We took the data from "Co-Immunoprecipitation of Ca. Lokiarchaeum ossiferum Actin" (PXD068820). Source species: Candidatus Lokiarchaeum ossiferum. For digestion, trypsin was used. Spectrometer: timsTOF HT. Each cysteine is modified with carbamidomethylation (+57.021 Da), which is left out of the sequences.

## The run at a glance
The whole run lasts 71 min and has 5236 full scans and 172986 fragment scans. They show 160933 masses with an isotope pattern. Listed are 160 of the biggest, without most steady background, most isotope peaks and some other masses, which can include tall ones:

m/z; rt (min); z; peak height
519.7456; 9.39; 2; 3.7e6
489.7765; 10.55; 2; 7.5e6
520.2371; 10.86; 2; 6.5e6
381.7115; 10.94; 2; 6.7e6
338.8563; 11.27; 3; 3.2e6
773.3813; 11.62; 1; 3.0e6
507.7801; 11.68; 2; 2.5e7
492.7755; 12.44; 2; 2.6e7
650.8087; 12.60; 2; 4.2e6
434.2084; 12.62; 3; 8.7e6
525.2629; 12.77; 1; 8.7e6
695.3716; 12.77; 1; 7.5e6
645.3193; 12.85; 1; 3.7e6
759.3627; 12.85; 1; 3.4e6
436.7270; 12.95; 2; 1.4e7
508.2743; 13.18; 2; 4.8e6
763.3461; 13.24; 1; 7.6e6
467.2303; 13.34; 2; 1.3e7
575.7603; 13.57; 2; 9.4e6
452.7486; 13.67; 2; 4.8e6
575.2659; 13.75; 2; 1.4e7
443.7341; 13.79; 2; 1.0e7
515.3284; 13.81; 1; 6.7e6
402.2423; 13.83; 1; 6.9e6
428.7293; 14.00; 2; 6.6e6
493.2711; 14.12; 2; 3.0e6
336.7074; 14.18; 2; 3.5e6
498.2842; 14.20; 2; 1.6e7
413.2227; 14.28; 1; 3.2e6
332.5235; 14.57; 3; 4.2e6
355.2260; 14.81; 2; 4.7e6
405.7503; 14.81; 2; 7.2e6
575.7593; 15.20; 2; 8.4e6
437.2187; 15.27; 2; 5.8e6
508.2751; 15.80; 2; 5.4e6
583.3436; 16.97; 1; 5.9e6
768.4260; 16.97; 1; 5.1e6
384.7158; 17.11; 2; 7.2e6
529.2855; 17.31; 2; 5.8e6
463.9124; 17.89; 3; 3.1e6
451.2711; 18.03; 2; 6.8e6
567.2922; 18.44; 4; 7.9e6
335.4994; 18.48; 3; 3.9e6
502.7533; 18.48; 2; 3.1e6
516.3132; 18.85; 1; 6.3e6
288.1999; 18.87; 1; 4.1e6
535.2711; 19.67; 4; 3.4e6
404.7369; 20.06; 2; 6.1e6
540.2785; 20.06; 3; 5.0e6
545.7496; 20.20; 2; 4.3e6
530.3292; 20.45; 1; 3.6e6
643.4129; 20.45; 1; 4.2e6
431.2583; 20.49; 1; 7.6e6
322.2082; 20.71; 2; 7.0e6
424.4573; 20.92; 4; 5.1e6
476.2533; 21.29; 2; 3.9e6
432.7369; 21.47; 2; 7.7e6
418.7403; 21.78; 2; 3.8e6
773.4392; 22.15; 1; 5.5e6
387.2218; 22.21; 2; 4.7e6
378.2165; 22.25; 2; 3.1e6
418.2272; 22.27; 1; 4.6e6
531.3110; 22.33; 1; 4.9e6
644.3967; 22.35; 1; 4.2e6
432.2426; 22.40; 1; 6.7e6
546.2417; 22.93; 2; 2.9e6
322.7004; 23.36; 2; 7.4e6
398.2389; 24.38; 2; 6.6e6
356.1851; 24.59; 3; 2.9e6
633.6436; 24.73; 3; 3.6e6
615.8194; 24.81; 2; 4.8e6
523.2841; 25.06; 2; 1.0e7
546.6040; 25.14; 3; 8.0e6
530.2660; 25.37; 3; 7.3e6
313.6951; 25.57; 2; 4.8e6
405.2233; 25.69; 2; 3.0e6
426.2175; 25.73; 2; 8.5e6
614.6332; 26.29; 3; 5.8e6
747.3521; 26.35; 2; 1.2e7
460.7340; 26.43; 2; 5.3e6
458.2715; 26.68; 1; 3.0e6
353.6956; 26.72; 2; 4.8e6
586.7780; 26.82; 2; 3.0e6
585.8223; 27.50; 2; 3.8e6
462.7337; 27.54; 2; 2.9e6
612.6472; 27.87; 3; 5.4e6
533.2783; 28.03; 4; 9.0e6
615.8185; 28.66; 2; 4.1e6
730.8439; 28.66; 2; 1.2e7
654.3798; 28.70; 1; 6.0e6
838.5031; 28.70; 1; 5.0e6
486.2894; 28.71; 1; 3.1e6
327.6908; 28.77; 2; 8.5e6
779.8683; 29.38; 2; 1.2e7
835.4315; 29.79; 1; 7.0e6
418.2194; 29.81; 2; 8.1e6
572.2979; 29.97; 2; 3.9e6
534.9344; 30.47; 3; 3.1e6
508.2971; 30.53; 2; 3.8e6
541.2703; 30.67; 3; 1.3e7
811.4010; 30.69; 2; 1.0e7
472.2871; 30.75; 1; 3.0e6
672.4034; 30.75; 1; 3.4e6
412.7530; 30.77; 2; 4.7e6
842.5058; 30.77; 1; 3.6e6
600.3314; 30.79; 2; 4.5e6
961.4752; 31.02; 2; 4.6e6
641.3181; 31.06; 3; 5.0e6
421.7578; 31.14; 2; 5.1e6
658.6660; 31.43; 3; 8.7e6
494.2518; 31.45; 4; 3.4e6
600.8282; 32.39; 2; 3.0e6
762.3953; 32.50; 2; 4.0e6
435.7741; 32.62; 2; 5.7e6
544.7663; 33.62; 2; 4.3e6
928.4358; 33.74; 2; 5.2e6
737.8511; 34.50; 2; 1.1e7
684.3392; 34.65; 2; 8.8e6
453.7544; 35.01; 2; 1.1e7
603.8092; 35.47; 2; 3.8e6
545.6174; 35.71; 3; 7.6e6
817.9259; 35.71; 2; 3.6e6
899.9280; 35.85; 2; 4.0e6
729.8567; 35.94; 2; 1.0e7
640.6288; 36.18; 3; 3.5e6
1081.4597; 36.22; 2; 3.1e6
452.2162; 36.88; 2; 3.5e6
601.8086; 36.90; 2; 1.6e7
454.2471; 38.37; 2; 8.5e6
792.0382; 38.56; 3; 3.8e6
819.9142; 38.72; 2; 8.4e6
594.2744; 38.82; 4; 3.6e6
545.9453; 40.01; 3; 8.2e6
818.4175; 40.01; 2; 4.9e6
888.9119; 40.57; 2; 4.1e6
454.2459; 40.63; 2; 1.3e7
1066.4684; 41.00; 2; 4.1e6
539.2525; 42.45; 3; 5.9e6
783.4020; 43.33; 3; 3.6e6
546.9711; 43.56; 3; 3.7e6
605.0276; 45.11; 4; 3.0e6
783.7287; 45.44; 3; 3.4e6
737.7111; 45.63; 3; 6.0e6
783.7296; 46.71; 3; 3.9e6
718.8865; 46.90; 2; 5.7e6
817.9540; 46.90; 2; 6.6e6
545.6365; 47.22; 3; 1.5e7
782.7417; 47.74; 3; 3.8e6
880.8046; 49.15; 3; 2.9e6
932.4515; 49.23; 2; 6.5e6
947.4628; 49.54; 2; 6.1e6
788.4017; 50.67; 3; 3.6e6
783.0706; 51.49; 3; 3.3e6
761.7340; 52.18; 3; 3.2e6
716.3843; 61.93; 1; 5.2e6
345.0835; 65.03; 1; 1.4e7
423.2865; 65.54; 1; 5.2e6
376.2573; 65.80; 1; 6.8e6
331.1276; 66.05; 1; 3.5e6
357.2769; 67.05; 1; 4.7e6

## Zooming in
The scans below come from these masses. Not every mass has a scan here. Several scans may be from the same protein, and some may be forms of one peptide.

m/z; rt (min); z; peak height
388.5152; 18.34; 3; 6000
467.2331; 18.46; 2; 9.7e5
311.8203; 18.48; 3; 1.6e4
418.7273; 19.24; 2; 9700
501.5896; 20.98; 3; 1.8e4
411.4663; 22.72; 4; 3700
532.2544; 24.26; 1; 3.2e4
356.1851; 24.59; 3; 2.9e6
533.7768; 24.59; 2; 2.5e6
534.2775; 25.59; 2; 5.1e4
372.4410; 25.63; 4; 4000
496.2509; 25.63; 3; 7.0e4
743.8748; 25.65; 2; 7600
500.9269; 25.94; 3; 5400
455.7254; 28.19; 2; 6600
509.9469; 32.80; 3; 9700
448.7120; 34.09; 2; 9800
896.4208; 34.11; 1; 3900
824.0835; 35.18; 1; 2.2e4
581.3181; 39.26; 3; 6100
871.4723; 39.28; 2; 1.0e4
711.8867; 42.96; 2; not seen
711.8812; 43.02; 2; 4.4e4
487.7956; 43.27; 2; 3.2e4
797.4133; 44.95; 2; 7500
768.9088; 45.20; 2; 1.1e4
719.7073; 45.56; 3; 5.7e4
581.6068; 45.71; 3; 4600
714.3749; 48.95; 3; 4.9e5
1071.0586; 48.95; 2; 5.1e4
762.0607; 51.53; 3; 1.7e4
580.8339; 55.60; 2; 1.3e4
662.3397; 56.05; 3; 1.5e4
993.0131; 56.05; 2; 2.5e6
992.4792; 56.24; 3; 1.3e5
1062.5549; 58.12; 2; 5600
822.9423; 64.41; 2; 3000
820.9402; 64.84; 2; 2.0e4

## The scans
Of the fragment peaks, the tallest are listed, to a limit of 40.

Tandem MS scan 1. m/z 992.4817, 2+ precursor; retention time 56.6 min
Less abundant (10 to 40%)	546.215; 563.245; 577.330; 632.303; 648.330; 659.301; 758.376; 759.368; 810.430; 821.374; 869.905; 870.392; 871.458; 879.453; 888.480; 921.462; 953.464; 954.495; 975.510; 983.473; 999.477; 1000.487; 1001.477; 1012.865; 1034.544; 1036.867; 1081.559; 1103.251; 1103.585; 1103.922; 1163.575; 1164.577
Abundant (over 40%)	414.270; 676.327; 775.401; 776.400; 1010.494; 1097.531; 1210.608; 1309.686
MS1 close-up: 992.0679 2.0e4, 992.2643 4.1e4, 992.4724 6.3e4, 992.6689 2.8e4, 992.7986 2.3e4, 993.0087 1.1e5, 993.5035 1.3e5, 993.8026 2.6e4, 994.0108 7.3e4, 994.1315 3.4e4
Candidates: unassigned

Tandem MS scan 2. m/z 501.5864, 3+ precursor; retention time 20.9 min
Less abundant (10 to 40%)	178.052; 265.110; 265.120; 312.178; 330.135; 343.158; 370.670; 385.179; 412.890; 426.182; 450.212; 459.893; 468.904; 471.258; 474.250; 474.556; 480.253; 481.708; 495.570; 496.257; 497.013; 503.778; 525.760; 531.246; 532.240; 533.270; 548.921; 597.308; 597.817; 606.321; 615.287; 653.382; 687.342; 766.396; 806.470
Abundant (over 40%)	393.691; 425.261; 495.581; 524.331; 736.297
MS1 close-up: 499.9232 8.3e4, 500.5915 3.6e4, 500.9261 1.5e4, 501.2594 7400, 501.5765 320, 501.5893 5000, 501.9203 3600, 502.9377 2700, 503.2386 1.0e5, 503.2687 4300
Candidates:
- EYKEM[Oxidation]GPQVIHR: 99%
Source protein: Actin, cytoplasmic 2 (NEF87_003313, A0ABY6HUK8)
Peak assignments: 312.178 = y2+; 425.261 = y3+; 524.331 = y4+; 806.470 = y7+; 687.342 = y11++; 426.182 = b7++; 533.270 = y9-NH3++; 597.308 = y10-NH3++; 532.240 = b4-H2O+; 736.297 = b6-H2O+; 481.708 = b8-NH3++; 265.120 = a2+; 480.253 = precursor-CH4SO+++; 495.581 = precursor-H2O+++

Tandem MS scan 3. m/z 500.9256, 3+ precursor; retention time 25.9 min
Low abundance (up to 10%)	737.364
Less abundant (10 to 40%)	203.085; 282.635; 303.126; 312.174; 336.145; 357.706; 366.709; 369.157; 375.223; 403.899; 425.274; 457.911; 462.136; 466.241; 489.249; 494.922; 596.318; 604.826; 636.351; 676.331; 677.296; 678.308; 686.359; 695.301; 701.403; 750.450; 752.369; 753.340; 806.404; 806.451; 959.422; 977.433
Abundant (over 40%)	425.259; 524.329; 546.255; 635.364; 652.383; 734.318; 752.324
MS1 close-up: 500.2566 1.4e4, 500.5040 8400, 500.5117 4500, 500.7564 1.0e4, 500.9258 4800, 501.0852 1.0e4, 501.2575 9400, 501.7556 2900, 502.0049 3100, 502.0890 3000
Candidates:
- EYKE[Methyl]MGPQVIHR: 45%
- EYK[Methyl]EMGPQVIHR: 40%
Same sequence; the site is what is uncertain.
Source protein: Actin, cytoplasmic 2 (NEF87_003313, A0ABY6HUK8)
Peak assignments (top candidate): 312.174 = y2+; 425.259 = y3+; 524.329 = y4+; 652.383 = y5+; 375.223 = y6++; 806.451 = y7+; 604.826 = y10++; 686.359 = y11++; 457.911 = y11+++; 282.635 = b4++; 695.301 = b5+; 752.324 = b6+; 977.433 = b8+; 635.364 = y5-NH3+; 366.709 = y6-NH3++; 596.318 = y10-NH3++; 546.255 = b4-H2O+; 677.296 = b5-H2O+; 734.318 = b6-H2O+; 959.422 = b8-H2O+; 494.922 = precursor-H2O+++

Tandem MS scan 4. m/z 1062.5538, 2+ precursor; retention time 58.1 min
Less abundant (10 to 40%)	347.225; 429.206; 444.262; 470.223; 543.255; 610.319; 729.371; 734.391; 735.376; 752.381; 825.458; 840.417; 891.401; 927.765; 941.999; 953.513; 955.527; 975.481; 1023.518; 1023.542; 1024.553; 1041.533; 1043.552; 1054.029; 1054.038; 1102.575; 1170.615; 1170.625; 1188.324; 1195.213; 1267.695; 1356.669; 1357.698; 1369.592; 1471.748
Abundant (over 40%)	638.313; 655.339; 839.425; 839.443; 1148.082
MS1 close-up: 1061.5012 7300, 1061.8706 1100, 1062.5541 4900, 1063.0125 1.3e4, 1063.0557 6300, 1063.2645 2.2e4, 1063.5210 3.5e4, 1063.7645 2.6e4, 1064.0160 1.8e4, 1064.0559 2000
Candidates:
- IENANILGEFAIGTNYGVTK: 90%
Source protein: Aminopeptidase (NEF87_000897, A0ABY6HM77)
Peak assignments: 347.225 = y3+; 839.425 = y8+; 1023.542 = y10+; 1170.615 = y11+; 1356.669 = y13+; 735.376 = y14++; 655.339 = b6+; 825.458 = b8+; 638.313 = b6-NH3+; 1054.038 = precursor-NH3++

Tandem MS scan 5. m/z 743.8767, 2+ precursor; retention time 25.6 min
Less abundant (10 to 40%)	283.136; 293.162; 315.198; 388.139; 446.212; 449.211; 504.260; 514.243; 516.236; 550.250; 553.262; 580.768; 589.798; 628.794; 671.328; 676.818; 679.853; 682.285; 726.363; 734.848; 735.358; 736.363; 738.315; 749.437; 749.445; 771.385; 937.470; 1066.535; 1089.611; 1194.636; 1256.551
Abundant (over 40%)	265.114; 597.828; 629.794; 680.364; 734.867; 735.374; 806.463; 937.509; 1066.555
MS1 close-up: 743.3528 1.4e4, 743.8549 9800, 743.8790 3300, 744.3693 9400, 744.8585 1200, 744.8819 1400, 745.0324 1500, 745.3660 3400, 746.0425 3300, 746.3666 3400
Candidates:
- EYKEMGPQVIHR: 90%
Source protein: Actin, cytoplasmic 2 (NEF87_003313, A0ABY6HUK8)
Peak assignments: 749.445 = y6+; 806.463 = y7+; 937.509 = y8+; 1066.555 = y9+; 1194.636 = y10+; 597.828 = y10++; 550.250 = b4+; 738.315 = b6+; 265.114 = a2+; 734.867 = precursor-H2O++; 735.358 = precursor-NH3++; 446.212 = KEMG internal; 735.374 = precursor-H2O++ 13C

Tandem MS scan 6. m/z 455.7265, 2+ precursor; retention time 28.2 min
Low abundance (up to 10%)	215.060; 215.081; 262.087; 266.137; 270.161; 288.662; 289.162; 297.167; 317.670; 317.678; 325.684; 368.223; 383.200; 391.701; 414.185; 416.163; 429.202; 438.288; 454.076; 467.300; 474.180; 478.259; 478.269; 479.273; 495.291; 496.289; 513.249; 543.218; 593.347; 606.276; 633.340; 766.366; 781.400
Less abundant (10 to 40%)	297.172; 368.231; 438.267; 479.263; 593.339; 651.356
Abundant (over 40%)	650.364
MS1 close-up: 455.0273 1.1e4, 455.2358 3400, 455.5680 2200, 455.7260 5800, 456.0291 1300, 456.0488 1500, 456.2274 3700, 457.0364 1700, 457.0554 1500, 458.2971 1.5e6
Candidates:
- EMGPQVIH: 99%
Source protein: Actin, cytoplasmic 2 (NEF87_003313, A0ABY6HUK8)
Peak assignments: 368.231 = y3+; 496.289 = y4+; 593.339 = y5+; 297.172 = y5++; 650.364 = y6+; 325.684 = y6++; 781.400 = y7+; 543.218 = b5+; 479.263 = y4-NH3+; 288.662 = y5-NH3++; 633.340 = y6-NH3+; 438.267 = PQVI internal

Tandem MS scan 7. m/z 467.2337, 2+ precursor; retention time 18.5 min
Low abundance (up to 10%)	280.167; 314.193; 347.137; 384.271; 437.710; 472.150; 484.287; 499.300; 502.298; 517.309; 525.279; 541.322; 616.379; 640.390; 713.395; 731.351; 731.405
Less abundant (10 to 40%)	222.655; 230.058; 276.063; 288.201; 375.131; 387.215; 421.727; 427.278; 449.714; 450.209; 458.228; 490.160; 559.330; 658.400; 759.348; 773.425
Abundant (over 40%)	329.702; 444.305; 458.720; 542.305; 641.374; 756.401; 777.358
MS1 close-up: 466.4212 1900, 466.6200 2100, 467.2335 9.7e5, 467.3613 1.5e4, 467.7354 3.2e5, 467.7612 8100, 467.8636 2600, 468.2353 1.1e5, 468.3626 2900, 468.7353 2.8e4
Candidates:
- CDVDLRR: 98%
Source protein: Actin, cytoplasmic 2 (NEF87_003313, A0ABY6HUK8)
Peak assignments: 444.305 = y3+; 559.330 = y4+; 280.167 = y4++; 658.400 = y5+; 329.702 = y5++; 773.425 = y6+; 387.215 = y6++; 276.063 = b2+; 375.131 = b3+; 490.160 = b4+; 759.348 = b6+; 314.193 = y2-NH3+; 427.278 = y3-NH3+; 541.322 = y4-H2O+; 542.305 = y4-NH3+; 640.390 = y5-H2O+; 641.374 = y5-NH3+; 756.401 = y6-NH3+; 472.150 = b4-H2O+; 347.137 = a3+; 731.351 = a6+; 458.228 = precursor-H2O++; 458.720 = precursor-NH3++; 484.287 = VDLR internal

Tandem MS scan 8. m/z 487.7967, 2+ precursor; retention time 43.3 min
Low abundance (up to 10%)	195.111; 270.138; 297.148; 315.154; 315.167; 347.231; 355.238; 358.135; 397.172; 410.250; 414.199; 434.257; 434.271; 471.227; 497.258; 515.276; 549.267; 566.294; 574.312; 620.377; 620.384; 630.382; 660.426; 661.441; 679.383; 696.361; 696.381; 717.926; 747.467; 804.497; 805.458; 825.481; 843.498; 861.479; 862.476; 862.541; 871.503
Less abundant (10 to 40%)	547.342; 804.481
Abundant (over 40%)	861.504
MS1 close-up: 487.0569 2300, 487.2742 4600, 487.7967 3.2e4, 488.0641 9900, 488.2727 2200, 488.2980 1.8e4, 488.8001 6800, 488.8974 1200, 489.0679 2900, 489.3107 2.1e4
Candidates:
- IGGSILSSLK: 99%
Source protein: Actin, cytoplasmic 2 (NEF87_003313, A0ABY6HUK8)
Peak assignments: 347.231 = y3+; 434.257 = y4+; 547.342 = y5+; 660.426 = y6+; 747.467 = y7+; 804.481 = y8+; 861.504 = y9+; 315.167 = b4+; 843.498 = y9-H2O+

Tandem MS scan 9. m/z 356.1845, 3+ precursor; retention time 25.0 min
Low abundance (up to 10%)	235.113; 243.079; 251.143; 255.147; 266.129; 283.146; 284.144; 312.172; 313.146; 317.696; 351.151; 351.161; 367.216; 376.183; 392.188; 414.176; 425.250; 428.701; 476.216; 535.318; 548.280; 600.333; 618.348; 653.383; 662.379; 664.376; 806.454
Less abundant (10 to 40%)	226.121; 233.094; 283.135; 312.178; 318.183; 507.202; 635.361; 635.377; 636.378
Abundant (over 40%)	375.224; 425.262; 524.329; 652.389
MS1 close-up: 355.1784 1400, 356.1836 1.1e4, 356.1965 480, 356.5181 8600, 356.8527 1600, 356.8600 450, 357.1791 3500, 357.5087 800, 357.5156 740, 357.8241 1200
Compared with scan 6, this peptide measures about 156.09 Da heavier. Moved by the same mass, divided by the ion's charge: that scan's y3+ to 524.329 (y4+ here), y4+ to 652.389 (y5+ here), y5++ to 375.224 (y6++ here).
Candidates:
- EMGPQVIHR: 99%
Source protein: Actin, cytoplasmic 2 (NEF87_003313, A0ABY6HUK8)
Peak assignments: 312.178 = y2+; 425.262 = y3+; 524.329 = y4+; 652.389 = y5+; 375.224 = y6++; 635.361 = y5-NH3+; 318.183 = y5-NH3++; 243.079 = b2-H2O+; 233.094 = a2+; 226.121 = PQ internal

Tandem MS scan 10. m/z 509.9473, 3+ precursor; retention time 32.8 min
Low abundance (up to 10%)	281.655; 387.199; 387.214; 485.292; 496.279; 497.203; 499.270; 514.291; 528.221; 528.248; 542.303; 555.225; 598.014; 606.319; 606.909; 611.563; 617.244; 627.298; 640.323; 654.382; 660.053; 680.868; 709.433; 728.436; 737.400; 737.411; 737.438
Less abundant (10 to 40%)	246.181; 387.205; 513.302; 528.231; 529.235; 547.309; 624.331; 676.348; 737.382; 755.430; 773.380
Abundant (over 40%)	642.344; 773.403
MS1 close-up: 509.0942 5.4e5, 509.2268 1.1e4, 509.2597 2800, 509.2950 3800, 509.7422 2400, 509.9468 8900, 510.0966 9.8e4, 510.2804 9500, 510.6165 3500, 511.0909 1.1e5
Candidates:
- EIK[Methyl]EQIPESVDVK: 30%
- E[Methyl]IKEQIPESVDVK: 30%
- EIKE[Methyl]QIPESVDVK: 30%
Same sequence; the site is what is uncertain.
Source protein: Actin, cytoplasmic 2 (NEF87_003313, A0ABY6HUK8)
Peak assignments (top candidate): 246.181 = y2+; 547.309 = y5+; 676.348 = y6+; 773.403 = y7+; 387.205 = y7++; 514.291 = b4+; 642.344 = b5+; 755.430 = b6+; 496.279 = b4-H2O+; 624.331 = b5-H2O+; 737.411 = b6-H2O+; 513.302 = IK[Methyl]EQ internal; 528.231 = PESVD internal; 627.298 = PESVDV internal

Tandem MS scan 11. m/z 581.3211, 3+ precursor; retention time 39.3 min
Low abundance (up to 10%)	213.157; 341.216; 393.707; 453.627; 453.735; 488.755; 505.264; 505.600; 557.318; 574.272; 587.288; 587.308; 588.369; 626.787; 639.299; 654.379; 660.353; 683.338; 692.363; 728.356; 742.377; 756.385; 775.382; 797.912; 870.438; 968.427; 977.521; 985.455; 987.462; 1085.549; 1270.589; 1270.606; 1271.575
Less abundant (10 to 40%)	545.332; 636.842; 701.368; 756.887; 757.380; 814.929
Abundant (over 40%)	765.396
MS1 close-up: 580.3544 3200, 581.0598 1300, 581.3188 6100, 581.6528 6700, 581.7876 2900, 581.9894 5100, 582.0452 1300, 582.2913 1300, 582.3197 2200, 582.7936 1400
Candidates:
- IVQEVERIDDVGELK: 99%
Source protein: Phosphoserine phosphatase (NEF87_004048, A0ABY6HWM6)
Peak assignments: 545.332 = y5+; 660.353 = y6+; 775.382 = y7+; 587.308 = y10++; 636.842 = y11++; 701.368 = y12++; 765.396 = y13++; 814.929 = y14++; 213.157 = b2+; 341.216 = b3+; 757.380 = y7-H2O+; 692.363 = y12-H2O++; 756.385 = y13-H2O++; 756.887 = y13-NH3++

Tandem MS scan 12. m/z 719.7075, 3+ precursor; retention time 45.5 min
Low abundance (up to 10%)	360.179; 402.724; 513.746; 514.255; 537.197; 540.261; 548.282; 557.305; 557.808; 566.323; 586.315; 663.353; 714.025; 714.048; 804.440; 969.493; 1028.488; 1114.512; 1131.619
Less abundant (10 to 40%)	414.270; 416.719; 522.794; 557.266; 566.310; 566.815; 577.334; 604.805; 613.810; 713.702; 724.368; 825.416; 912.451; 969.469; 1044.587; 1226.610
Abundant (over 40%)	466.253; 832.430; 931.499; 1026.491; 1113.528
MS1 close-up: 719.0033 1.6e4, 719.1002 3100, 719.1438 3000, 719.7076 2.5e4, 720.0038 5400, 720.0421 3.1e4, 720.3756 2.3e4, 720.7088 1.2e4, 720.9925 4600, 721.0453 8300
Candidates:
- RDLYGNIVLSGGSTM[Oxidation]YPGLK: 99%
Source protein: Actin, cytoplasmic 2 (NEF87_003313, A0ABY6HUK8)
Peak assignments: 414.270 = y4+; 577.334 = y5+; 724.368 = y6+; 825.416 = y7+; 912.451 = y8+; 969.469 = y9+; 1026.491 = y10+; 513.746 = y10++; 1113.528 = y11+; 557.266 = y11++; 1226.610 = y12+; 613.810 = y12++; 548.282 = b4+; 360.179 = b6++; 832.430 = b7+; 416.719 = b7++; 931.499 = b8+; 466.253 = b8++; 1044.587 = b9+; 522.794 = b9++; 1131.619 = b10+; 566.310 = b10++; 604.805 = y12-H2O++; 557.305 = b10-H2O++; 586.315 = b11-NH3++; 804.440 = a7+; 713.702 = precursor-H2O+++; 714.025 = precursor-NH3+++; 566.815 = b10++ 13C

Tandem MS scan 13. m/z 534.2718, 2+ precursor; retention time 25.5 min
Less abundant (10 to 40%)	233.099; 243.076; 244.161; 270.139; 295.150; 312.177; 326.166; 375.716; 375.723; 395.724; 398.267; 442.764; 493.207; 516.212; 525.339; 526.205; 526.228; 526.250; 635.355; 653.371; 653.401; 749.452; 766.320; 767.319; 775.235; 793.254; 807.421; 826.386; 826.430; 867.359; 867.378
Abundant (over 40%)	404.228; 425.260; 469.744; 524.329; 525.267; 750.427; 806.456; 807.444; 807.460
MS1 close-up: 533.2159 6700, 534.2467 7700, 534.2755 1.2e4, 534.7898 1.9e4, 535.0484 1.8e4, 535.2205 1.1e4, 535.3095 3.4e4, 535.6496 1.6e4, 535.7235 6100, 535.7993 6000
Compared with scan 9, this peptide measures about 1.00 Da heavier. Recurring here: that scan's y2+, y3+ and y4+. Shifted by that mass, divided by the ion's charge: that scan's y5+ to 653.371, y6++ to 375.716.
Candidates:
- EMGPQ[Deamidated]VIHR: 99%
Source protein: Actin, cytoplasmic 2 (NEF87_003313, A0ABY6HUK8)
Peak assignments: 312.177 = y2+; 425.260 = y3+; 524.329 = y4+; 653.371 = y5+; 750.427 = y6+; 375.716 = y6++; 807.444 = y7+; 404.228 = y7++; 469.744 = y8++; 295.150 = y2-NH3+; 243.076 = b2-H2O+; 525.267 = precursor-H2O++

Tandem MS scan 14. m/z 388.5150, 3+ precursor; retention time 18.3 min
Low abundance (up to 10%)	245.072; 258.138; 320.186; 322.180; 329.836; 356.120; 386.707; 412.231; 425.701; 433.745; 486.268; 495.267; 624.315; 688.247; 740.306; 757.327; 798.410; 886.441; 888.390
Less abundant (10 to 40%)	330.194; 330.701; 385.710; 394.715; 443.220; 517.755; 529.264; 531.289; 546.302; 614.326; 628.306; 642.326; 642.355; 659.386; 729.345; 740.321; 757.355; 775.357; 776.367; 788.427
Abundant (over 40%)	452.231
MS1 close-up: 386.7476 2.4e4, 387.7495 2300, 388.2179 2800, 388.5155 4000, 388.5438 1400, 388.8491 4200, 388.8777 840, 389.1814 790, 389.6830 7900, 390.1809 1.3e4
Candidates:
- EMDELRNEK: 99%
Source protein: Phosphoserine phosphatase (NEF87_004048, A0ABY6HWM6)
Peak assignments: 546.302 = y4+; 659.386 = y5+; 330.194 = y5++; 788.427 = y6+; 394.715 = y6++; 452.231 = y7++; 517.755 = y8++; 888.390 = b7+; 642.355 = y5-NH3+; 385.710 = y6-H2O++; 443.220 = y7-H2O++; 757.327 = b6-NH3+

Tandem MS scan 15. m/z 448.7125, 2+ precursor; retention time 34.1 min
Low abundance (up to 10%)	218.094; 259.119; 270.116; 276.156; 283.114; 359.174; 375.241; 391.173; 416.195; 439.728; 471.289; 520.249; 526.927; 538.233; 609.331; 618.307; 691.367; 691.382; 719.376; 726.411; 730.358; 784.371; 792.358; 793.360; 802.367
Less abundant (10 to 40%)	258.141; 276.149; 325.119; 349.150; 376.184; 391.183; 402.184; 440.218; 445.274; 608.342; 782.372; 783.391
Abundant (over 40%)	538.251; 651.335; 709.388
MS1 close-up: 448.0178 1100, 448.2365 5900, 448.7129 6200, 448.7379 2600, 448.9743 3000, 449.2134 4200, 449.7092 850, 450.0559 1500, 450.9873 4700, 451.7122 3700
Candidates:
- NMLFDEK: 98%
Source protein: Aminopeptidase (NEF87_000897, A0ABY6HM77)
Peak assignments: 276.156 = y2+; 391.183 = y3+; 538.251 = y4+; 651.335 = y5+; 782.372 = y6+; 359.174 = b3+; 258.141 = y2-H2O+; 218.094 = a2+; 376.184 = LFD internal

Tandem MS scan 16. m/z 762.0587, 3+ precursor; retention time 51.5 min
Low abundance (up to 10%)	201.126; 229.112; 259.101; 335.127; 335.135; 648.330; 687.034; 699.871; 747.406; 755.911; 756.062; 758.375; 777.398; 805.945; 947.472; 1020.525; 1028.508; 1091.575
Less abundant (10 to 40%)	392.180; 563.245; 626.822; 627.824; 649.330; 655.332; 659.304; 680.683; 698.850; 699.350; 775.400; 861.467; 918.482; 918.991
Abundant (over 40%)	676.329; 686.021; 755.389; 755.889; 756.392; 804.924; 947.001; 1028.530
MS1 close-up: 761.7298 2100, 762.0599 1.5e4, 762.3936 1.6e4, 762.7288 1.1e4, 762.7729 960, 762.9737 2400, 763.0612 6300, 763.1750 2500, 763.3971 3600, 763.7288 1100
Candidates:
- DLYGNIVLSGGSTMYPGLK[Methyl]ER: 15%
- DLYGNIVLSGGSTMYPGLKE[Methyl]R: 15%
- other: 70%
Same sequence; the site is what is uncertain.
Source protein: Actin, cytoplasmic 2 (NEF87_003313, A0ABY6HUK8), if the peptide is right
Peak assignments (top candidate): 626.822 = y11++; 655.332 = y12++; 698.850 = y13++; 755.389 = y14++; 804.924 = y15++; 861.467 = y16++; 918.482 = y17++; 947.001 = y18++; 1028.530 = y19++; 686.021 = y19+++; 392.180 = b3+; 563.245 = b5+; 676.329 = b6+; 775.400 = b7+; 659.304 = b6-NH3+; 758.375 = b7-NH3+; 201.126 = a2+; 747.406 = a7+; 756.062 = precursor-H2O+++; 756.392 = precursor-NH3+++; 335.135 = YGN internal; 699.350 = y13++ 13C; 755.889 = y14++ 13C; 918.991 = y17++ 13C

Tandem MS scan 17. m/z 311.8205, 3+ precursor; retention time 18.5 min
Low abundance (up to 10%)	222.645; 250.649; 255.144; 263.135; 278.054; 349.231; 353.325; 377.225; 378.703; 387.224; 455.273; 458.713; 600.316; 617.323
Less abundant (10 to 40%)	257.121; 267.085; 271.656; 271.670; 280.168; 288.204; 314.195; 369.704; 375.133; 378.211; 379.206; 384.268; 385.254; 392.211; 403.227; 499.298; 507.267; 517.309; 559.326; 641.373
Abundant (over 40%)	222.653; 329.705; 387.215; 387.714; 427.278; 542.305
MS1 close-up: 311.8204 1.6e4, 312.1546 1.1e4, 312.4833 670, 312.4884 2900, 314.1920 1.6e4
The same neutral mass as scan 7, in a different charge state and at about the same time. The peaks in common include that scan's b3+, y4+, y4++, y5++ and y6++.
Candidates:
- CDVDLRR: 90%
Source protein: Actin, cytoplasmic 2 (NEF87_003313, A0ABY6HUK8)
Peak assignments: 222.653 = y3++; 559.326 = y4+; 280.168 = y4++; 329.705 = y5++; 387.215 = y6++; 375.133 = b3+; 314.195 = y2-NH3+; 427.278 = y3-NH3+; 542.305 = y4-NH3+; 271.656 = y4-NH3++; 641.373 = y5-NH3+; 378.211 = y6-H2O++; 378.703 = y6-NH3++

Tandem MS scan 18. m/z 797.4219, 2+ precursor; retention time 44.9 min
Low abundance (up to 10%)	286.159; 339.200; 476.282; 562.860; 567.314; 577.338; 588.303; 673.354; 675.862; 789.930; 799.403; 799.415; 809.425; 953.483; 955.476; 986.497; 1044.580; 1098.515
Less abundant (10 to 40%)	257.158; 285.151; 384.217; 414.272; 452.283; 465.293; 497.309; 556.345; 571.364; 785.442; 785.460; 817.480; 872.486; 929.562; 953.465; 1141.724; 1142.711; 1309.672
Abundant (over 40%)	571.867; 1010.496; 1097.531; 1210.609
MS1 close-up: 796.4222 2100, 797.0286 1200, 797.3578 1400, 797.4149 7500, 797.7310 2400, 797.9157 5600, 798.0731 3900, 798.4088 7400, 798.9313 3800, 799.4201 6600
Candidates:
- GNIVLSGGSTMYPGLK: 99%
Source protein: Actin, cytoplasmic 2 (NEF87_003313, A0ABY6HUK8)
Peak assignments: 414.272 = y4+; 577.338 = y5+; 809.425 = y7+; 953.483 = y9+; 1010.496 = y10+; 1097.531 = y11+; 1210.609 = y12+; 1309.672 = y13+; 285.151 = b3+; 384.217 = b4+; 497.309 = b5+; 567.314 = b6-NH3+; 257.158 = a3+

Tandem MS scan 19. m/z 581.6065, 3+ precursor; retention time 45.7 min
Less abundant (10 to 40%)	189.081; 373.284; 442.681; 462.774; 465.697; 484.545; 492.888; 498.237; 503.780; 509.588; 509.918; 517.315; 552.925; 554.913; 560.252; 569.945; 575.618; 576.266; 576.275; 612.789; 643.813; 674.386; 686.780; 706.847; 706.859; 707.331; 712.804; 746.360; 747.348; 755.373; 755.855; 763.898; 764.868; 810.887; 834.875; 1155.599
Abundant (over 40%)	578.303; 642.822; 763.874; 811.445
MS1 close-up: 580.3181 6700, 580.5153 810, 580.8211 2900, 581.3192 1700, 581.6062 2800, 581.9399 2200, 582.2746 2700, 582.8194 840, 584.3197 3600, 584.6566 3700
Candidates:
- SENQECAIHWDILK: 99%
Source protein: Aminopeptidase (NEF87_000897, A0ABY6HM77)
Peak assignments: 373.284 = y3+; 674.386 = y5+; 811.445 = y6+; 462.774 = y7++; 1155.599 = y9+; 578.303 = y9++; 642.822 = y10++; 706.859 = y11++; 763.874 = y12++; 509.588 = y12+++; 509.918 = y12+++ 13C

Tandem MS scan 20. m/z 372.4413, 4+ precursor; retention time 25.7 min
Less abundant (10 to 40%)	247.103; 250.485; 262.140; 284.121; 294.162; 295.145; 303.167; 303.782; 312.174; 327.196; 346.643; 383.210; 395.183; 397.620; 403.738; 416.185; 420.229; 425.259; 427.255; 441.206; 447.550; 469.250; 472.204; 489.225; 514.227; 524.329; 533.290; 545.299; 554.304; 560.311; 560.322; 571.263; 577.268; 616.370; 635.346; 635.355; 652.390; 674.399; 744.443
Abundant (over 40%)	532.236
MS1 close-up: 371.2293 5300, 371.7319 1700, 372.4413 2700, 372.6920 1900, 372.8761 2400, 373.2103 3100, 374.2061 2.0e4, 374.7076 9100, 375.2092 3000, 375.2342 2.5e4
Compared with scan 2, this peptide measures about 16.00 Da lighter. Recurring here: scan 2's y2+, y3+ and y4+.
Candidates:
- EYKEMGPQVIHR: 99%
Source protein: Actin, cytoplasmic 2 (NEF87_003313, A0ABY6HUK8)
Peak assignments: 312.174 = y2+; 425.259 = y3+; 524.329 = y4+; 652.390 = y5+; 250.485 = y6+++; 403.738 = y7++; 469.250 = y8++; 635.355 = y5-NH3+; 532.236 = b4-H2O+

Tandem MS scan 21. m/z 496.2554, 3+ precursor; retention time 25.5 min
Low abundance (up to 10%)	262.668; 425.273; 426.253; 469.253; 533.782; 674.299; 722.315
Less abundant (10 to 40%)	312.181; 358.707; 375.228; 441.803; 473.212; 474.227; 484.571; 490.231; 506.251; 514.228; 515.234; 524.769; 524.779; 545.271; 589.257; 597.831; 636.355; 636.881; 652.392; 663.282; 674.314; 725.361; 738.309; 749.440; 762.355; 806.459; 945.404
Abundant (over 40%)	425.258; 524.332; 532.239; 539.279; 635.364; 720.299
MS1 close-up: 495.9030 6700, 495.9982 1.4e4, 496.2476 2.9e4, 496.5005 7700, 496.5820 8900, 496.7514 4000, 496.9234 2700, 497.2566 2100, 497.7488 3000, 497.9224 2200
The same neutral mass as scan 5, in a different charge state and at about the same time. Recurring here: that scan's b6+, y6+, y7+ and y10++.
Candidates:
- EYKEMGPQVIHR: 99%
Source protein: Actin, cytoplasmic 2 (NEF87_003313, A0ABY6HUK8)
Peak assignments: 312.181 = y2+; 425.258 = y3+; 524.332 = y4+; 262.668 = y4++; 652.392 = y5+; 749.440 = y6+; 375.228 = y6++; 806.459 = y7+; 469.253 = y8++; 533.782 = y9++; 597.831 = y10++; 738.309 = b6+; 635.364 = y5-NH3+; 524.769 = y9-H2O++; 532.239 = b4-H2O+; 663.282 = b5-H2O+; 720.299 = b6-H2O+; 945.404 = b8-H2O+; 473.212 = b8-H2O++
Another precursor seems to contribute: SRTEAESWYQTK, 3+, precursor 495.90. Ions: 539.279 = y4+; 545.271 = b5+; 674.314 = b6+; 725.361 = y5+

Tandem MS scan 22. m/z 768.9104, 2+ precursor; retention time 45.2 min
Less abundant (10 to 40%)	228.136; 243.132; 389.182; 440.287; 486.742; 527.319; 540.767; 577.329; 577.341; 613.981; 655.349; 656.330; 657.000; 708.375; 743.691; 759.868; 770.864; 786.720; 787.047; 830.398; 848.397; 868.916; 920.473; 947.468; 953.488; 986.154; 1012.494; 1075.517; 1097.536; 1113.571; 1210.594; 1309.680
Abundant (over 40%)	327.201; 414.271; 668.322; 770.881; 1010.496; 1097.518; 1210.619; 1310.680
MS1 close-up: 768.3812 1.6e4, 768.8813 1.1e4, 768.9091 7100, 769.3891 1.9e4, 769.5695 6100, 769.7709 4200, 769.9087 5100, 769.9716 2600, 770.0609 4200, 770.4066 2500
Against scan 18, the neutral mass is about 57.02 Da lighter. Recurring here: that scan's y4+, y5+, y9+, y10+, y11+, y12+ and y13+. Moved by the same mass: scan 18's b4+ to 327.201 (b3+ here), b5+ to 440.287 (b4+ here).
Candidates:
- NIVLSGGSTMYPGLK: 99%
Source protein: Actin, cytoplasmic 2 (NEF87_003313, A0ABY6HUK8)
Peak assignments: 414.271 = y4+; 577.329 = y5+; 708.375 = y6+; 953.488 = y9+; 1010.496 = y10+; 1097.536 = y11+; 1210.619 = y12+; 1309.680 = y13+; 655.349 = y13++; 228.136 = b2+; 327.201 = b3+; 440.287 = b4+; 527.319 = b5+

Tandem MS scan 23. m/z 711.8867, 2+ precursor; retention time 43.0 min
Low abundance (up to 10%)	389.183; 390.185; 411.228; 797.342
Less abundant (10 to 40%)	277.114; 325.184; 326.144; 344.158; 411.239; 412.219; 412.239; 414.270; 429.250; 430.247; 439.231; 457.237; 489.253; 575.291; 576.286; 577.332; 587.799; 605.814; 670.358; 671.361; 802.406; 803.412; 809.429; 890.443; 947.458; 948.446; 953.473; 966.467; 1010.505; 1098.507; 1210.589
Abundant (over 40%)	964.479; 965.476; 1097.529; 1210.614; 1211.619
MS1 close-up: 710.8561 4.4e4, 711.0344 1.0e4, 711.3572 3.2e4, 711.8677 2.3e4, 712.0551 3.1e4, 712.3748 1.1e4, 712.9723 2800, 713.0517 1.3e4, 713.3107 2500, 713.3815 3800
Against scan 22, the neutral mass is about 114.05 Da lighter. The peaks in common include scan 22's y4+, y5+, y9+, y10+, y11+ and y12+.
Candidates:
- IVLSGGSTMYPGLK: 99%
Source protein: Actin, cytoplasmic 2 (NEF87_003313, A0ABY6HUK8)
Peak assignments: 414.270 = y4+; 577.332 = y5+; 809.429 = y7+; 953.473 = y9+; 1010.505 = y10+; 1097.529 = y11+; 1210.614 = y12+; 605.814 = y12++; 1211.619 = y12+ 13C

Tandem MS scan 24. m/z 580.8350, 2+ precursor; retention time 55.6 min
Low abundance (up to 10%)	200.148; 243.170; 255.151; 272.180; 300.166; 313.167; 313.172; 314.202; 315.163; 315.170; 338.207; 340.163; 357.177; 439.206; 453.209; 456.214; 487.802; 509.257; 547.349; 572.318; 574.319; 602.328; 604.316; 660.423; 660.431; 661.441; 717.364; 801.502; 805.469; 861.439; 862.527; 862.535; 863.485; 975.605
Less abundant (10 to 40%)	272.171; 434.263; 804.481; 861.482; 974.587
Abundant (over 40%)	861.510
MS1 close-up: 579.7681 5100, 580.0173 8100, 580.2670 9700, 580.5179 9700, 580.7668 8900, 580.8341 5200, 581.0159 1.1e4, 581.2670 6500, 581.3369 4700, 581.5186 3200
Against scan 8, this peptide measures about 186.08 Da heavier. Shared peaks include scan 8's y4+, y5+, y6+, y8+ and y9+.
Candidates:
- WIGGSILSSLK: 99%
Source protein: Actin, cytoplasmic 2 (NEF87_003313, A0ABY6HUK8)
Peak assignments: 434.263 = y4+; 547.349 = y5+; 660.431 = y6+; 804.481 = y8+; 861.510 = y9+; 974.587 = y10+; 487.802 = y10++; 300.166 = b2+; 243.170 = y2-NH3+; 272.180 = a2+; 572.318 = precursor-NH3++; 315.170 = IGGS internal

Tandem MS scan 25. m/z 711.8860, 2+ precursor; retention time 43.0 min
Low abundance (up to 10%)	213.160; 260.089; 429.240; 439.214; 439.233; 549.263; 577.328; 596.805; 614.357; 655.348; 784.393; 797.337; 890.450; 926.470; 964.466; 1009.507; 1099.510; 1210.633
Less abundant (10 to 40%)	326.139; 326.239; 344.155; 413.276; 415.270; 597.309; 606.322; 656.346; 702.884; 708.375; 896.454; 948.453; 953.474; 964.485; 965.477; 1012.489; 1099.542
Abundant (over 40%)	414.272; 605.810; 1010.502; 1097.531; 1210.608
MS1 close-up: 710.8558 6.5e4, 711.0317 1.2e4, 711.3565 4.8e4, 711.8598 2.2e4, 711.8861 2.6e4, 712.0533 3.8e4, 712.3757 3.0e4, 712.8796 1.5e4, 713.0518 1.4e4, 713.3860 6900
Same precursor as scan 23 and at about the same time. The peaks in common include that scan's y4+, y5+, y9+, y10+, y11+, y12+ and y12++.
Candidates:
- IVLSGGSTMYPGLK: 99%
Source protein: Actin, cytoplasmic 2 (NEF87_003313, A0ABY6HUK8)
Peak assignments: 414.272 = y4+; 577.328 = y5+; 708.375 = y6+; 896.454 = y8+; 953.474 = y9+; 1010.502 = y10+; 1097.531 = y11+; 549.263 = y11++; 1210.608 = y12+; 605.810 = y12++; 655.348 = y13++; 213.160 = b2+; 326.239 = b3+; 413.276 = b4+; 614.357 = b7+; 1009.507 = b10+; 596.805 = y12-H2O++; 597.309 = y12-NH3++; 702.884 = precursor-H2O++

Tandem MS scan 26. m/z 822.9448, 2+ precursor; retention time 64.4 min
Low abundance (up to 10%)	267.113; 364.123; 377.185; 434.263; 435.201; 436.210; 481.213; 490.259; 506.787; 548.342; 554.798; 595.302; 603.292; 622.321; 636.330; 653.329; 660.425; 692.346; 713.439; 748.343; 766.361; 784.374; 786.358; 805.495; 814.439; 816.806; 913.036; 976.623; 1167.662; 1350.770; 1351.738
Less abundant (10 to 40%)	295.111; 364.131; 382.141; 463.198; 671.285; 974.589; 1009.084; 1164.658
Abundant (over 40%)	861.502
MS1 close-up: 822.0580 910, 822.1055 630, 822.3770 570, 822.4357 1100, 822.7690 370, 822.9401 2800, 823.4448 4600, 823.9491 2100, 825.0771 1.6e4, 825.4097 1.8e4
Against scan 24, the neutral mass is about 484.22 Da heavier. Shared peaks include that scan's y4+, y6+, y9+ and y10+. Shifted by that mass: that scan's b2+ to 784.374 (b6+ here).
Candidates:
- MYSVW[Trp->Kynurenin]IGGSILSSLK: 90%
Source protein: Actin, cytoplasmic 2 (NEF87_003313, A0ABY6HUK8)
Peak assignments: 434.263 = y4+; 660.425 = y6+; 861.502 = y9+; 974.589 = y10+; 1164.658 = y11+; 1350.770 = y13+; 295.111 = b2+; 382.141 = b3+; 481.213 = b4+; 671.285 = b5+; 784.374 = b6+; 364.131 = b3-H2O+; 463.198 = b4-H2O+; 766.361 = b6-H2O+; 267.113 = a2+; 814.439 = precursor-NH3++; 377.185 = SVW[Trp->Kynurenin] internal

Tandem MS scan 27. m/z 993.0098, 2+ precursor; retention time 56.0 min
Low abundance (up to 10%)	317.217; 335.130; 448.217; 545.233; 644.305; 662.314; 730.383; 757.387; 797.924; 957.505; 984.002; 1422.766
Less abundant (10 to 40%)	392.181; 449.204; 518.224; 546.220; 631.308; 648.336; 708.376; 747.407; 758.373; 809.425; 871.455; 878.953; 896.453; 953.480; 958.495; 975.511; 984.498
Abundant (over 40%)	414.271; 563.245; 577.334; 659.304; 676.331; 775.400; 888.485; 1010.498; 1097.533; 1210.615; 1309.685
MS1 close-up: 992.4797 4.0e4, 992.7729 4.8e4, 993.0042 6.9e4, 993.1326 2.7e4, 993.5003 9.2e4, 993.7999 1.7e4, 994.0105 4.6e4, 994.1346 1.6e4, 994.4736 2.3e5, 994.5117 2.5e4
Relative to scan 18, this peptide measures about 391.18 Da heavier. Shared peaks include scan 18's y4+, y5+, y7+, y9+, y10+, y11+, y12+ and y13+. Moved by the same mass: that scan's b3+ to 676.331 (b6+ here), b4+ to 775.400 (b7+ here), b5+ to 888.485 (b8+ here).
Candidates:
- DLYGNIVLSGGSTMYPGLK: 99%
Source protein: Actin, cytoplasmic 2 (NEF87_003313, A0ABY6HUK8)
Peak assignments: 317.217 = y3+; 414.271 = y4+; 577.334 = y5+; 708.376 = y6+; 809.425 = y7+; 896.453 = y8+; 953.480 = y9+; 1010.498 = y10+; 1097.533 = y11+; 1210.615 = y12+; 1309.685 = y13+; 1422.766 = y14+; 878.953 = y17++; 392.181 = b3+; 449.204 = b4+; 563.245 = b5+; 676.331 = b6+; 775.400 = b7+; 888.485 = b8+; 975.511 = b9+; 545.233 = b5-H2O+; 546.220 = b5-NH3+; 659.304 = b6-NH3+; 757.387 = b7-H2O+; 758.373 = b7-NH3+; 871.455 = b8-NH3+; 957.505 = b9-H2O+; 958.495 = b9-NH3+; 648.336 = a6+; 747.407 = a7+; 984.002 = precursor-H2O++; 984.498 = precursor-NH3++; 448.217 = LYGN internal

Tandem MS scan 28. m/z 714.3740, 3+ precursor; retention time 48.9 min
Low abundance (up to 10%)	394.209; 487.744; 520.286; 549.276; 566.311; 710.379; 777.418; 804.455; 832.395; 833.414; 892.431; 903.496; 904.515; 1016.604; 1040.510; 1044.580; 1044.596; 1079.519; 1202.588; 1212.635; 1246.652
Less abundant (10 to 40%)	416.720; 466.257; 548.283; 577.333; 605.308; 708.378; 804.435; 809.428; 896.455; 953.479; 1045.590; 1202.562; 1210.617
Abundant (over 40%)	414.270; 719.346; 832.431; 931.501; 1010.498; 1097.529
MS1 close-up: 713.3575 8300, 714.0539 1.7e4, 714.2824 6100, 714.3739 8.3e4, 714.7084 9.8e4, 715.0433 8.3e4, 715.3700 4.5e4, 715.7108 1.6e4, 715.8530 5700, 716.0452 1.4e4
Against scan 12, this peptide measures about 16.00 Da lighter. The peaks in common include scan 12's b7+, b7++, b8+, b8++, b9+, b10++, y4+ and y5+. Moved by the same mass: scan 12's y6+ to 708.378, y7+ to 809.428, y8+ to 896.455, y9+ to 953.479, y10+ to 1010.498.
Candidates:
- RDLYGNIVLSGGSTMYPGLK: 99%
Source protein: Actin, cytoplasmic 2 (NEF87_003313, A0ABY6HUK8)
Peak assignments: 414.270 = y4+; 577.333 = y5+; 708.378 = y6+; 809.428 = y7+; 896.455 = y8+; 953.479 = y9+; 1010.498 = y10+; 1097.529 = y11+; 549.276 = y11++; 1210.617 = y12+; 548.283 = b4+; 605.308 = b5+; 719.346 = b6+; 832.431 = b7+; 416.720 = b7++; 931.501 = b8+; 466.257 = b8++; 1044.580 = b9+; 566.311 = b10++; 1079.519 = y11-H2O+; 520.286 = a4+; 804.435 = a7+; 1045.590 = b9+ 13C

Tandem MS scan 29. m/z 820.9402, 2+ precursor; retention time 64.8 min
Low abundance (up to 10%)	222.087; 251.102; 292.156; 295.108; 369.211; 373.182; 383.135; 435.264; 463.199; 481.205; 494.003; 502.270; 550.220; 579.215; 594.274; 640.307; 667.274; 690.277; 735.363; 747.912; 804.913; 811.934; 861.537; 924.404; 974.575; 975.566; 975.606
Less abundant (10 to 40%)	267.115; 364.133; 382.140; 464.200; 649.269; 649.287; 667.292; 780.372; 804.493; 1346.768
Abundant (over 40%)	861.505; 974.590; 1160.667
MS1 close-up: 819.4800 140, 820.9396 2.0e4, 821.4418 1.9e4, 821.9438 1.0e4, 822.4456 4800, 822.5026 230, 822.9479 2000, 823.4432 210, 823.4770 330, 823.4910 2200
Against scan 26, this peptide measures about 4.01 Da lighter. Shared peaks include scan 26's b2+, b3+, b4+, y9+ and y10+. Shifted by that mass: scan 26's b5+ to 667.292, b6+ to 780.372, y11+ to 1160.667, y13+ to 1346.768.
Candidates:
- MYSVWIGGSILSSLK: 90%
Source protein: Actin, cytoplasmic 2 (NEF87_003313, A0ABY6HUK8)
Peak assignments: 804.493 = y8+; 861.505 = y9+; 974.590 = y10+; 1160.667 = y11+; 1346.768 = y13+; 295.108 = b2+; 382.140 = b3+; 481.205 = b4+; 667.292 = b5+; 780.372 = b6+; 364.133 = b3-H2O+; 463.199 = b4-H2O+; 649.287 = b5-H2O+; 267.115 = a2+; 811.934 = precursor-H2O++; 251.102 = YS internal

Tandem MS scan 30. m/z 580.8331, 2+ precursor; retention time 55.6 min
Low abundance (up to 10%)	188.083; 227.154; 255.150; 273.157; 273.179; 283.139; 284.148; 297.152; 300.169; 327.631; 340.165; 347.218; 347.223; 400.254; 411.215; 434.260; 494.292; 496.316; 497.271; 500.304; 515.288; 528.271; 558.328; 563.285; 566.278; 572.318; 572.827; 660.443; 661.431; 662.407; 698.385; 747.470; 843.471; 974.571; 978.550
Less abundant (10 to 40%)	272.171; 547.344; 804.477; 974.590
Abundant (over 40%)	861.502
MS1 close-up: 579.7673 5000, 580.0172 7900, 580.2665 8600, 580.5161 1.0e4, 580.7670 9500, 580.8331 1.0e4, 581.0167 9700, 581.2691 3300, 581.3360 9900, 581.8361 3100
Same precursor as scan 24 and at about the same time. The peaks in common include that scan's b2+, y4+, y5+, y8+, y9+ and y10+.
Candidates:
- WIGGSILSSLK: 99%
Source protein: Actin, cytoplasmic 2 (NEF87_003313, A0ABY6HUK8)
Peak assignments: 347.223 = y3+; 434.260 = y4+; 547.344 = y5+; 747.470 = y7+; 804.477 = y8+; 861.502 = y9+; 974.590 = y10+; 300.169 = b2+; 272.171 = a2+; 572.318 = precursor-NH3++

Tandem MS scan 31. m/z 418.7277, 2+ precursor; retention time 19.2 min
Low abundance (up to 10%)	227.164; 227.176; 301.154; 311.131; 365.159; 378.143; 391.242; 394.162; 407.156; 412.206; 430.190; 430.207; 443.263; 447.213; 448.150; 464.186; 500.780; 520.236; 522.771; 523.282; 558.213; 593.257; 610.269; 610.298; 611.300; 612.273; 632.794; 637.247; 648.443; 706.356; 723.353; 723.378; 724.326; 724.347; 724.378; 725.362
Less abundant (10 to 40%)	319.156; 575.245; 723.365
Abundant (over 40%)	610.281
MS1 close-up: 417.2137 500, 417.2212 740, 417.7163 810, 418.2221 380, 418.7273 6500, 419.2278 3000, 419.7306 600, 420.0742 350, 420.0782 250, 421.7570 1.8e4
Candidates:
- IIYQDGK: 80%
- other: 20%
Source protein: Aminopeptidase (NEF87_000897, A0ABY6HM77), if the peptide is right
Peak assignments: 319.156 = y3+; 447.213 = y4+; 610.281 = y5+; 723.365 = y6+; 227.176 = b2+; 301.154 = y3-H2O+; 430.190 = y4-NH3+; 593.257 = y5-NH3+; 407.156 = YQD internal; 520.236 = IYQD internal

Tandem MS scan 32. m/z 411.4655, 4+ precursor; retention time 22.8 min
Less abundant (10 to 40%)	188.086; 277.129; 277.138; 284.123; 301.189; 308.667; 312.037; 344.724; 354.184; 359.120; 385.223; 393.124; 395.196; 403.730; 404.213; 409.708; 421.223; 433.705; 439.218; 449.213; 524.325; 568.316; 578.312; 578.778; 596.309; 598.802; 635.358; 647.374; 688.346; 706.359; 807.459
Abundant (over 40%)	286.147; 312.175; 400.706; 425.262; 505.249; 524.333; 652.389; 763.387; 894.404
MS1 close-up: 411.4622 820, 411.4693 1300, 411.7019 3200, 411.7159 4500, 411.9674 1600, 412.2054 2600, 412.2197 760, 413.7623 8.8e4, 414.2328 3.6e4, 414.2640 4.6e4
Compared with scan 21, this peptide measures about 156.09 Da heavier. Shared peaks include that scan's y2+, y3+, y4+ and y5+. Moved by the same mass: that scan's b6+ to 894.404 (b7+ here).
Candidates:
- REYKEMGPQVIHR: 99%
Source protein: Actin, cytoplasmic 2 (NEF87_003313, A0ABY6HUK8)
Peak assignments: 312.175 = y2+; 425.262 = y3+; 524.333 = y4+; 652.389 = y5+; 403.730 = y7++; 286.147 = b2+; 449.213 = b3+; 706.359 = b5+; 894.404 = b7+; 635.358 = y5-NH3+; 688.346 = b5-H2O+; 421.223 = a3+

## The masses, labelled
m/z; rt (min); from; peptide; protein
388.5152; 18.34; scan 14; EMDELRNEK; Phosphoserine phosphatase (A0ABY6HWM6)
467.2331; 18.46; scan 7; CDVDLRR; Actin, cytoplasmic 2 (A0ABY6HUK8)
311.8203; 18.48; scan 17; CDVDLRR; Actin, cytoplasmic 2 (A0ABY6HUK8)
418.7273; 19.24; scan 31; IIYQDGK (uncertain); Aminopeptidase (A0ABY6HM77), if the peptide is right
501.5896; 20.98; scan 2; EYKEM[Oxidation]GPQVIHR; Actin, cytoplasmic 2 (A0ABY6HUK8)
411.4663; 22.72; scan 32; REYKEMGPQVIHR; Actin, cytoplasmic 2 (A0ABY6HUK8)
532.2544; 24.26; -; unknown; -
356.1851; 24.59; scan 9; EMGPQVIHR; Actin, cytoplasmic 2 (A0ABY6HUK8)
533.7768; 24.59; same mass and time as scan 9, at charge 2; EMGPQVIHR; Actin, cytoplasmic 2 (A0ABY6HUK8)
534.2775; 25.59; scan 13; EMGPQ[Deamidated]VIHR; Actin, cytoplasmic 2 (A0ABY6HUK8)
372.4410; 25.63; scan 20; EYKEMGPQVIHR; Actin, cytoplasmic 2 (A0ABY6HUK8)
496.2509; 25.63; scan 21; EYKEMGPQVIHR; Actin, cytoplasmic 2 (A0ABY6HUK8)
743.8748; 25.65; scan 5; EYKEMGPQVIHR; Actin, cytoplasmic 2 (A0ABY6HUK8)
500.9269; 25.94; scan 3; EYKE[Methyl]MGPQVIHR (site uncertain); Actin, cytoplasmic 2 (A0ABY6HUK8)
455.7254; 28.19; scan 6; EMGPQVIH; Actin, cytoplasmic 2 (A0ABY6HUK8)
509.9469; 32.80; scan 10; EIK[Methyl]EQIPESVDVK (site uncertain); Actin, cytoplasmic 2 (A0ABY6HUK8)
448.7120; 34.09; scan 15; NMLFDEK; Aminopeptidase (A0ABY6HM77)
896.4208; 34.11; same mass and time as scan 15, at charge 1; NMLFDEK; Aminopeptidase (A0ABY6HM77)
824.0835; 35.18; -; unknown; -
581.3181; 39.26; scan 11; IVQEVERIDDVGELK; Phosphoserine phosphatase (A0ABY6HWM6)
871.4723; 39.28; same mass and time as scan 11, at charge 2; IVQEVERIDDVGELK; Phosphoserine phosphatase (A0ABY6HWM6)
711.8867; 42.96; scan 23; IVLSGGSTMYPGLK; Actin, cytoplasmic 2 (A0ABY6HUK8)
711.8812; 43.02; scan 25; IVLSGGSTMYPGLK; Actin, cytoplasmic 2 (A0ABY6HUK8)
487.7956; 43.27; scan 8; IGGSILSSLK; Actin, cytoplasmic 2 (A0ABY6HUK8)
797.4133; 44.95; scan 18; GNIVLSGGSTMYPGLK; Actin, cytoplasmic 2 (A0ABY6HUK8)
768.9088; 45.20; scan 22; NIVLSGGSTMYPGLK; Actin, cytoplasmic 2 (A0ABY6HUK8)
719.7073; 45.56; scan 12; RDLYGNIVLSGGSTM[Oxidation]YPGLK; Actin, cytoplasmic 2 (A0ABY6HUK8)
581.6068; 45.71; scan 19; SENQECAIHWDILK; Aminopeptidase (A0ABY6HM77)
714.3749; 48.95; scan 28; RDLYGNIVLSGGSTMYPGLK; Actin, cytoplasmic 2 (A0ABY6HUK8)
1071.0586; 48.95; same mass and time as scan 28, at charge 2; RDLYGNIVLSGGSTMYPGLK; Actin, cytoplasmic 2 (A0ABY6HUK8)
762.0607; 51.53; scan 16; DLYGNIVLSGGSTMYPGLK[Methyl]ER (only a guess); Actin, cytoplasmic 2 (A0ABY6HUK8), if the peptide is right
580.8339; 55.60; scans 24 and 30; WIGGSILSSLK; Actin, cytoplasmic 2 (A0ABY6HUK8)
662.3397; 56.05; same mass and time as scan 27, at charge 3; DLYGNIVLSGGSTMYPGLK; Actin, cytoplasmic 2 (A0ABY6HUK8)
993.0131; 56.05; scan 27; DLYGNIVLSGGSTMYPGLK; Actin, cytoplasmic 2 (A0ABY6HUK8)
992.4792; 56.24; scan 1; unknown; -
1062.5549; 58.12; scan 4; IENANILGEFAIGTNYGVTK; Aminopeptidase (A0ABY6HM77)
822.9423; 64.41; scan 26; MYSVW[Trp->Kynurenin]IGGSILSSLK; Actin, cytoplasmic 2 (A0ABY6HUK8)
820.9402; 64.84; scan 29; MYSVWIGGSILSSLK; Actin, cytoplasmic 2 (A0ABY6HUK8)

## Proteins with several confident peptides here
- Scans 2, 3, 5, 6, 7, 8, 9, 10, 12, 13, 17, 18, 20, 21, 22, 23, 24, 25, 26, 27, 28, 29, 30 and 32: 14 peptides of Actin, cytoplasmic 2 (NEF87_003313, A0ABY6HUK8). These scans cover residues 288-313, 319-331, 339-353 and 363-375 of its 377 residues. Scan 16 may belong here too.
- Scans 4, 15 and 19: 3 peptides of Aminopeptidase (NEF87_000897, A0ABY6HM77). These scans cover residues 285-304, 308-314 and 332-345 of its 369 residues. Scan 31 may belong here too.
- Scans 11 and 14: 2 peptides of Phosphoserine phosphatase (NEF87_004048, A0ABY6HWM6). These scans cover residues 113-127 and 308-316 of its 401 residues.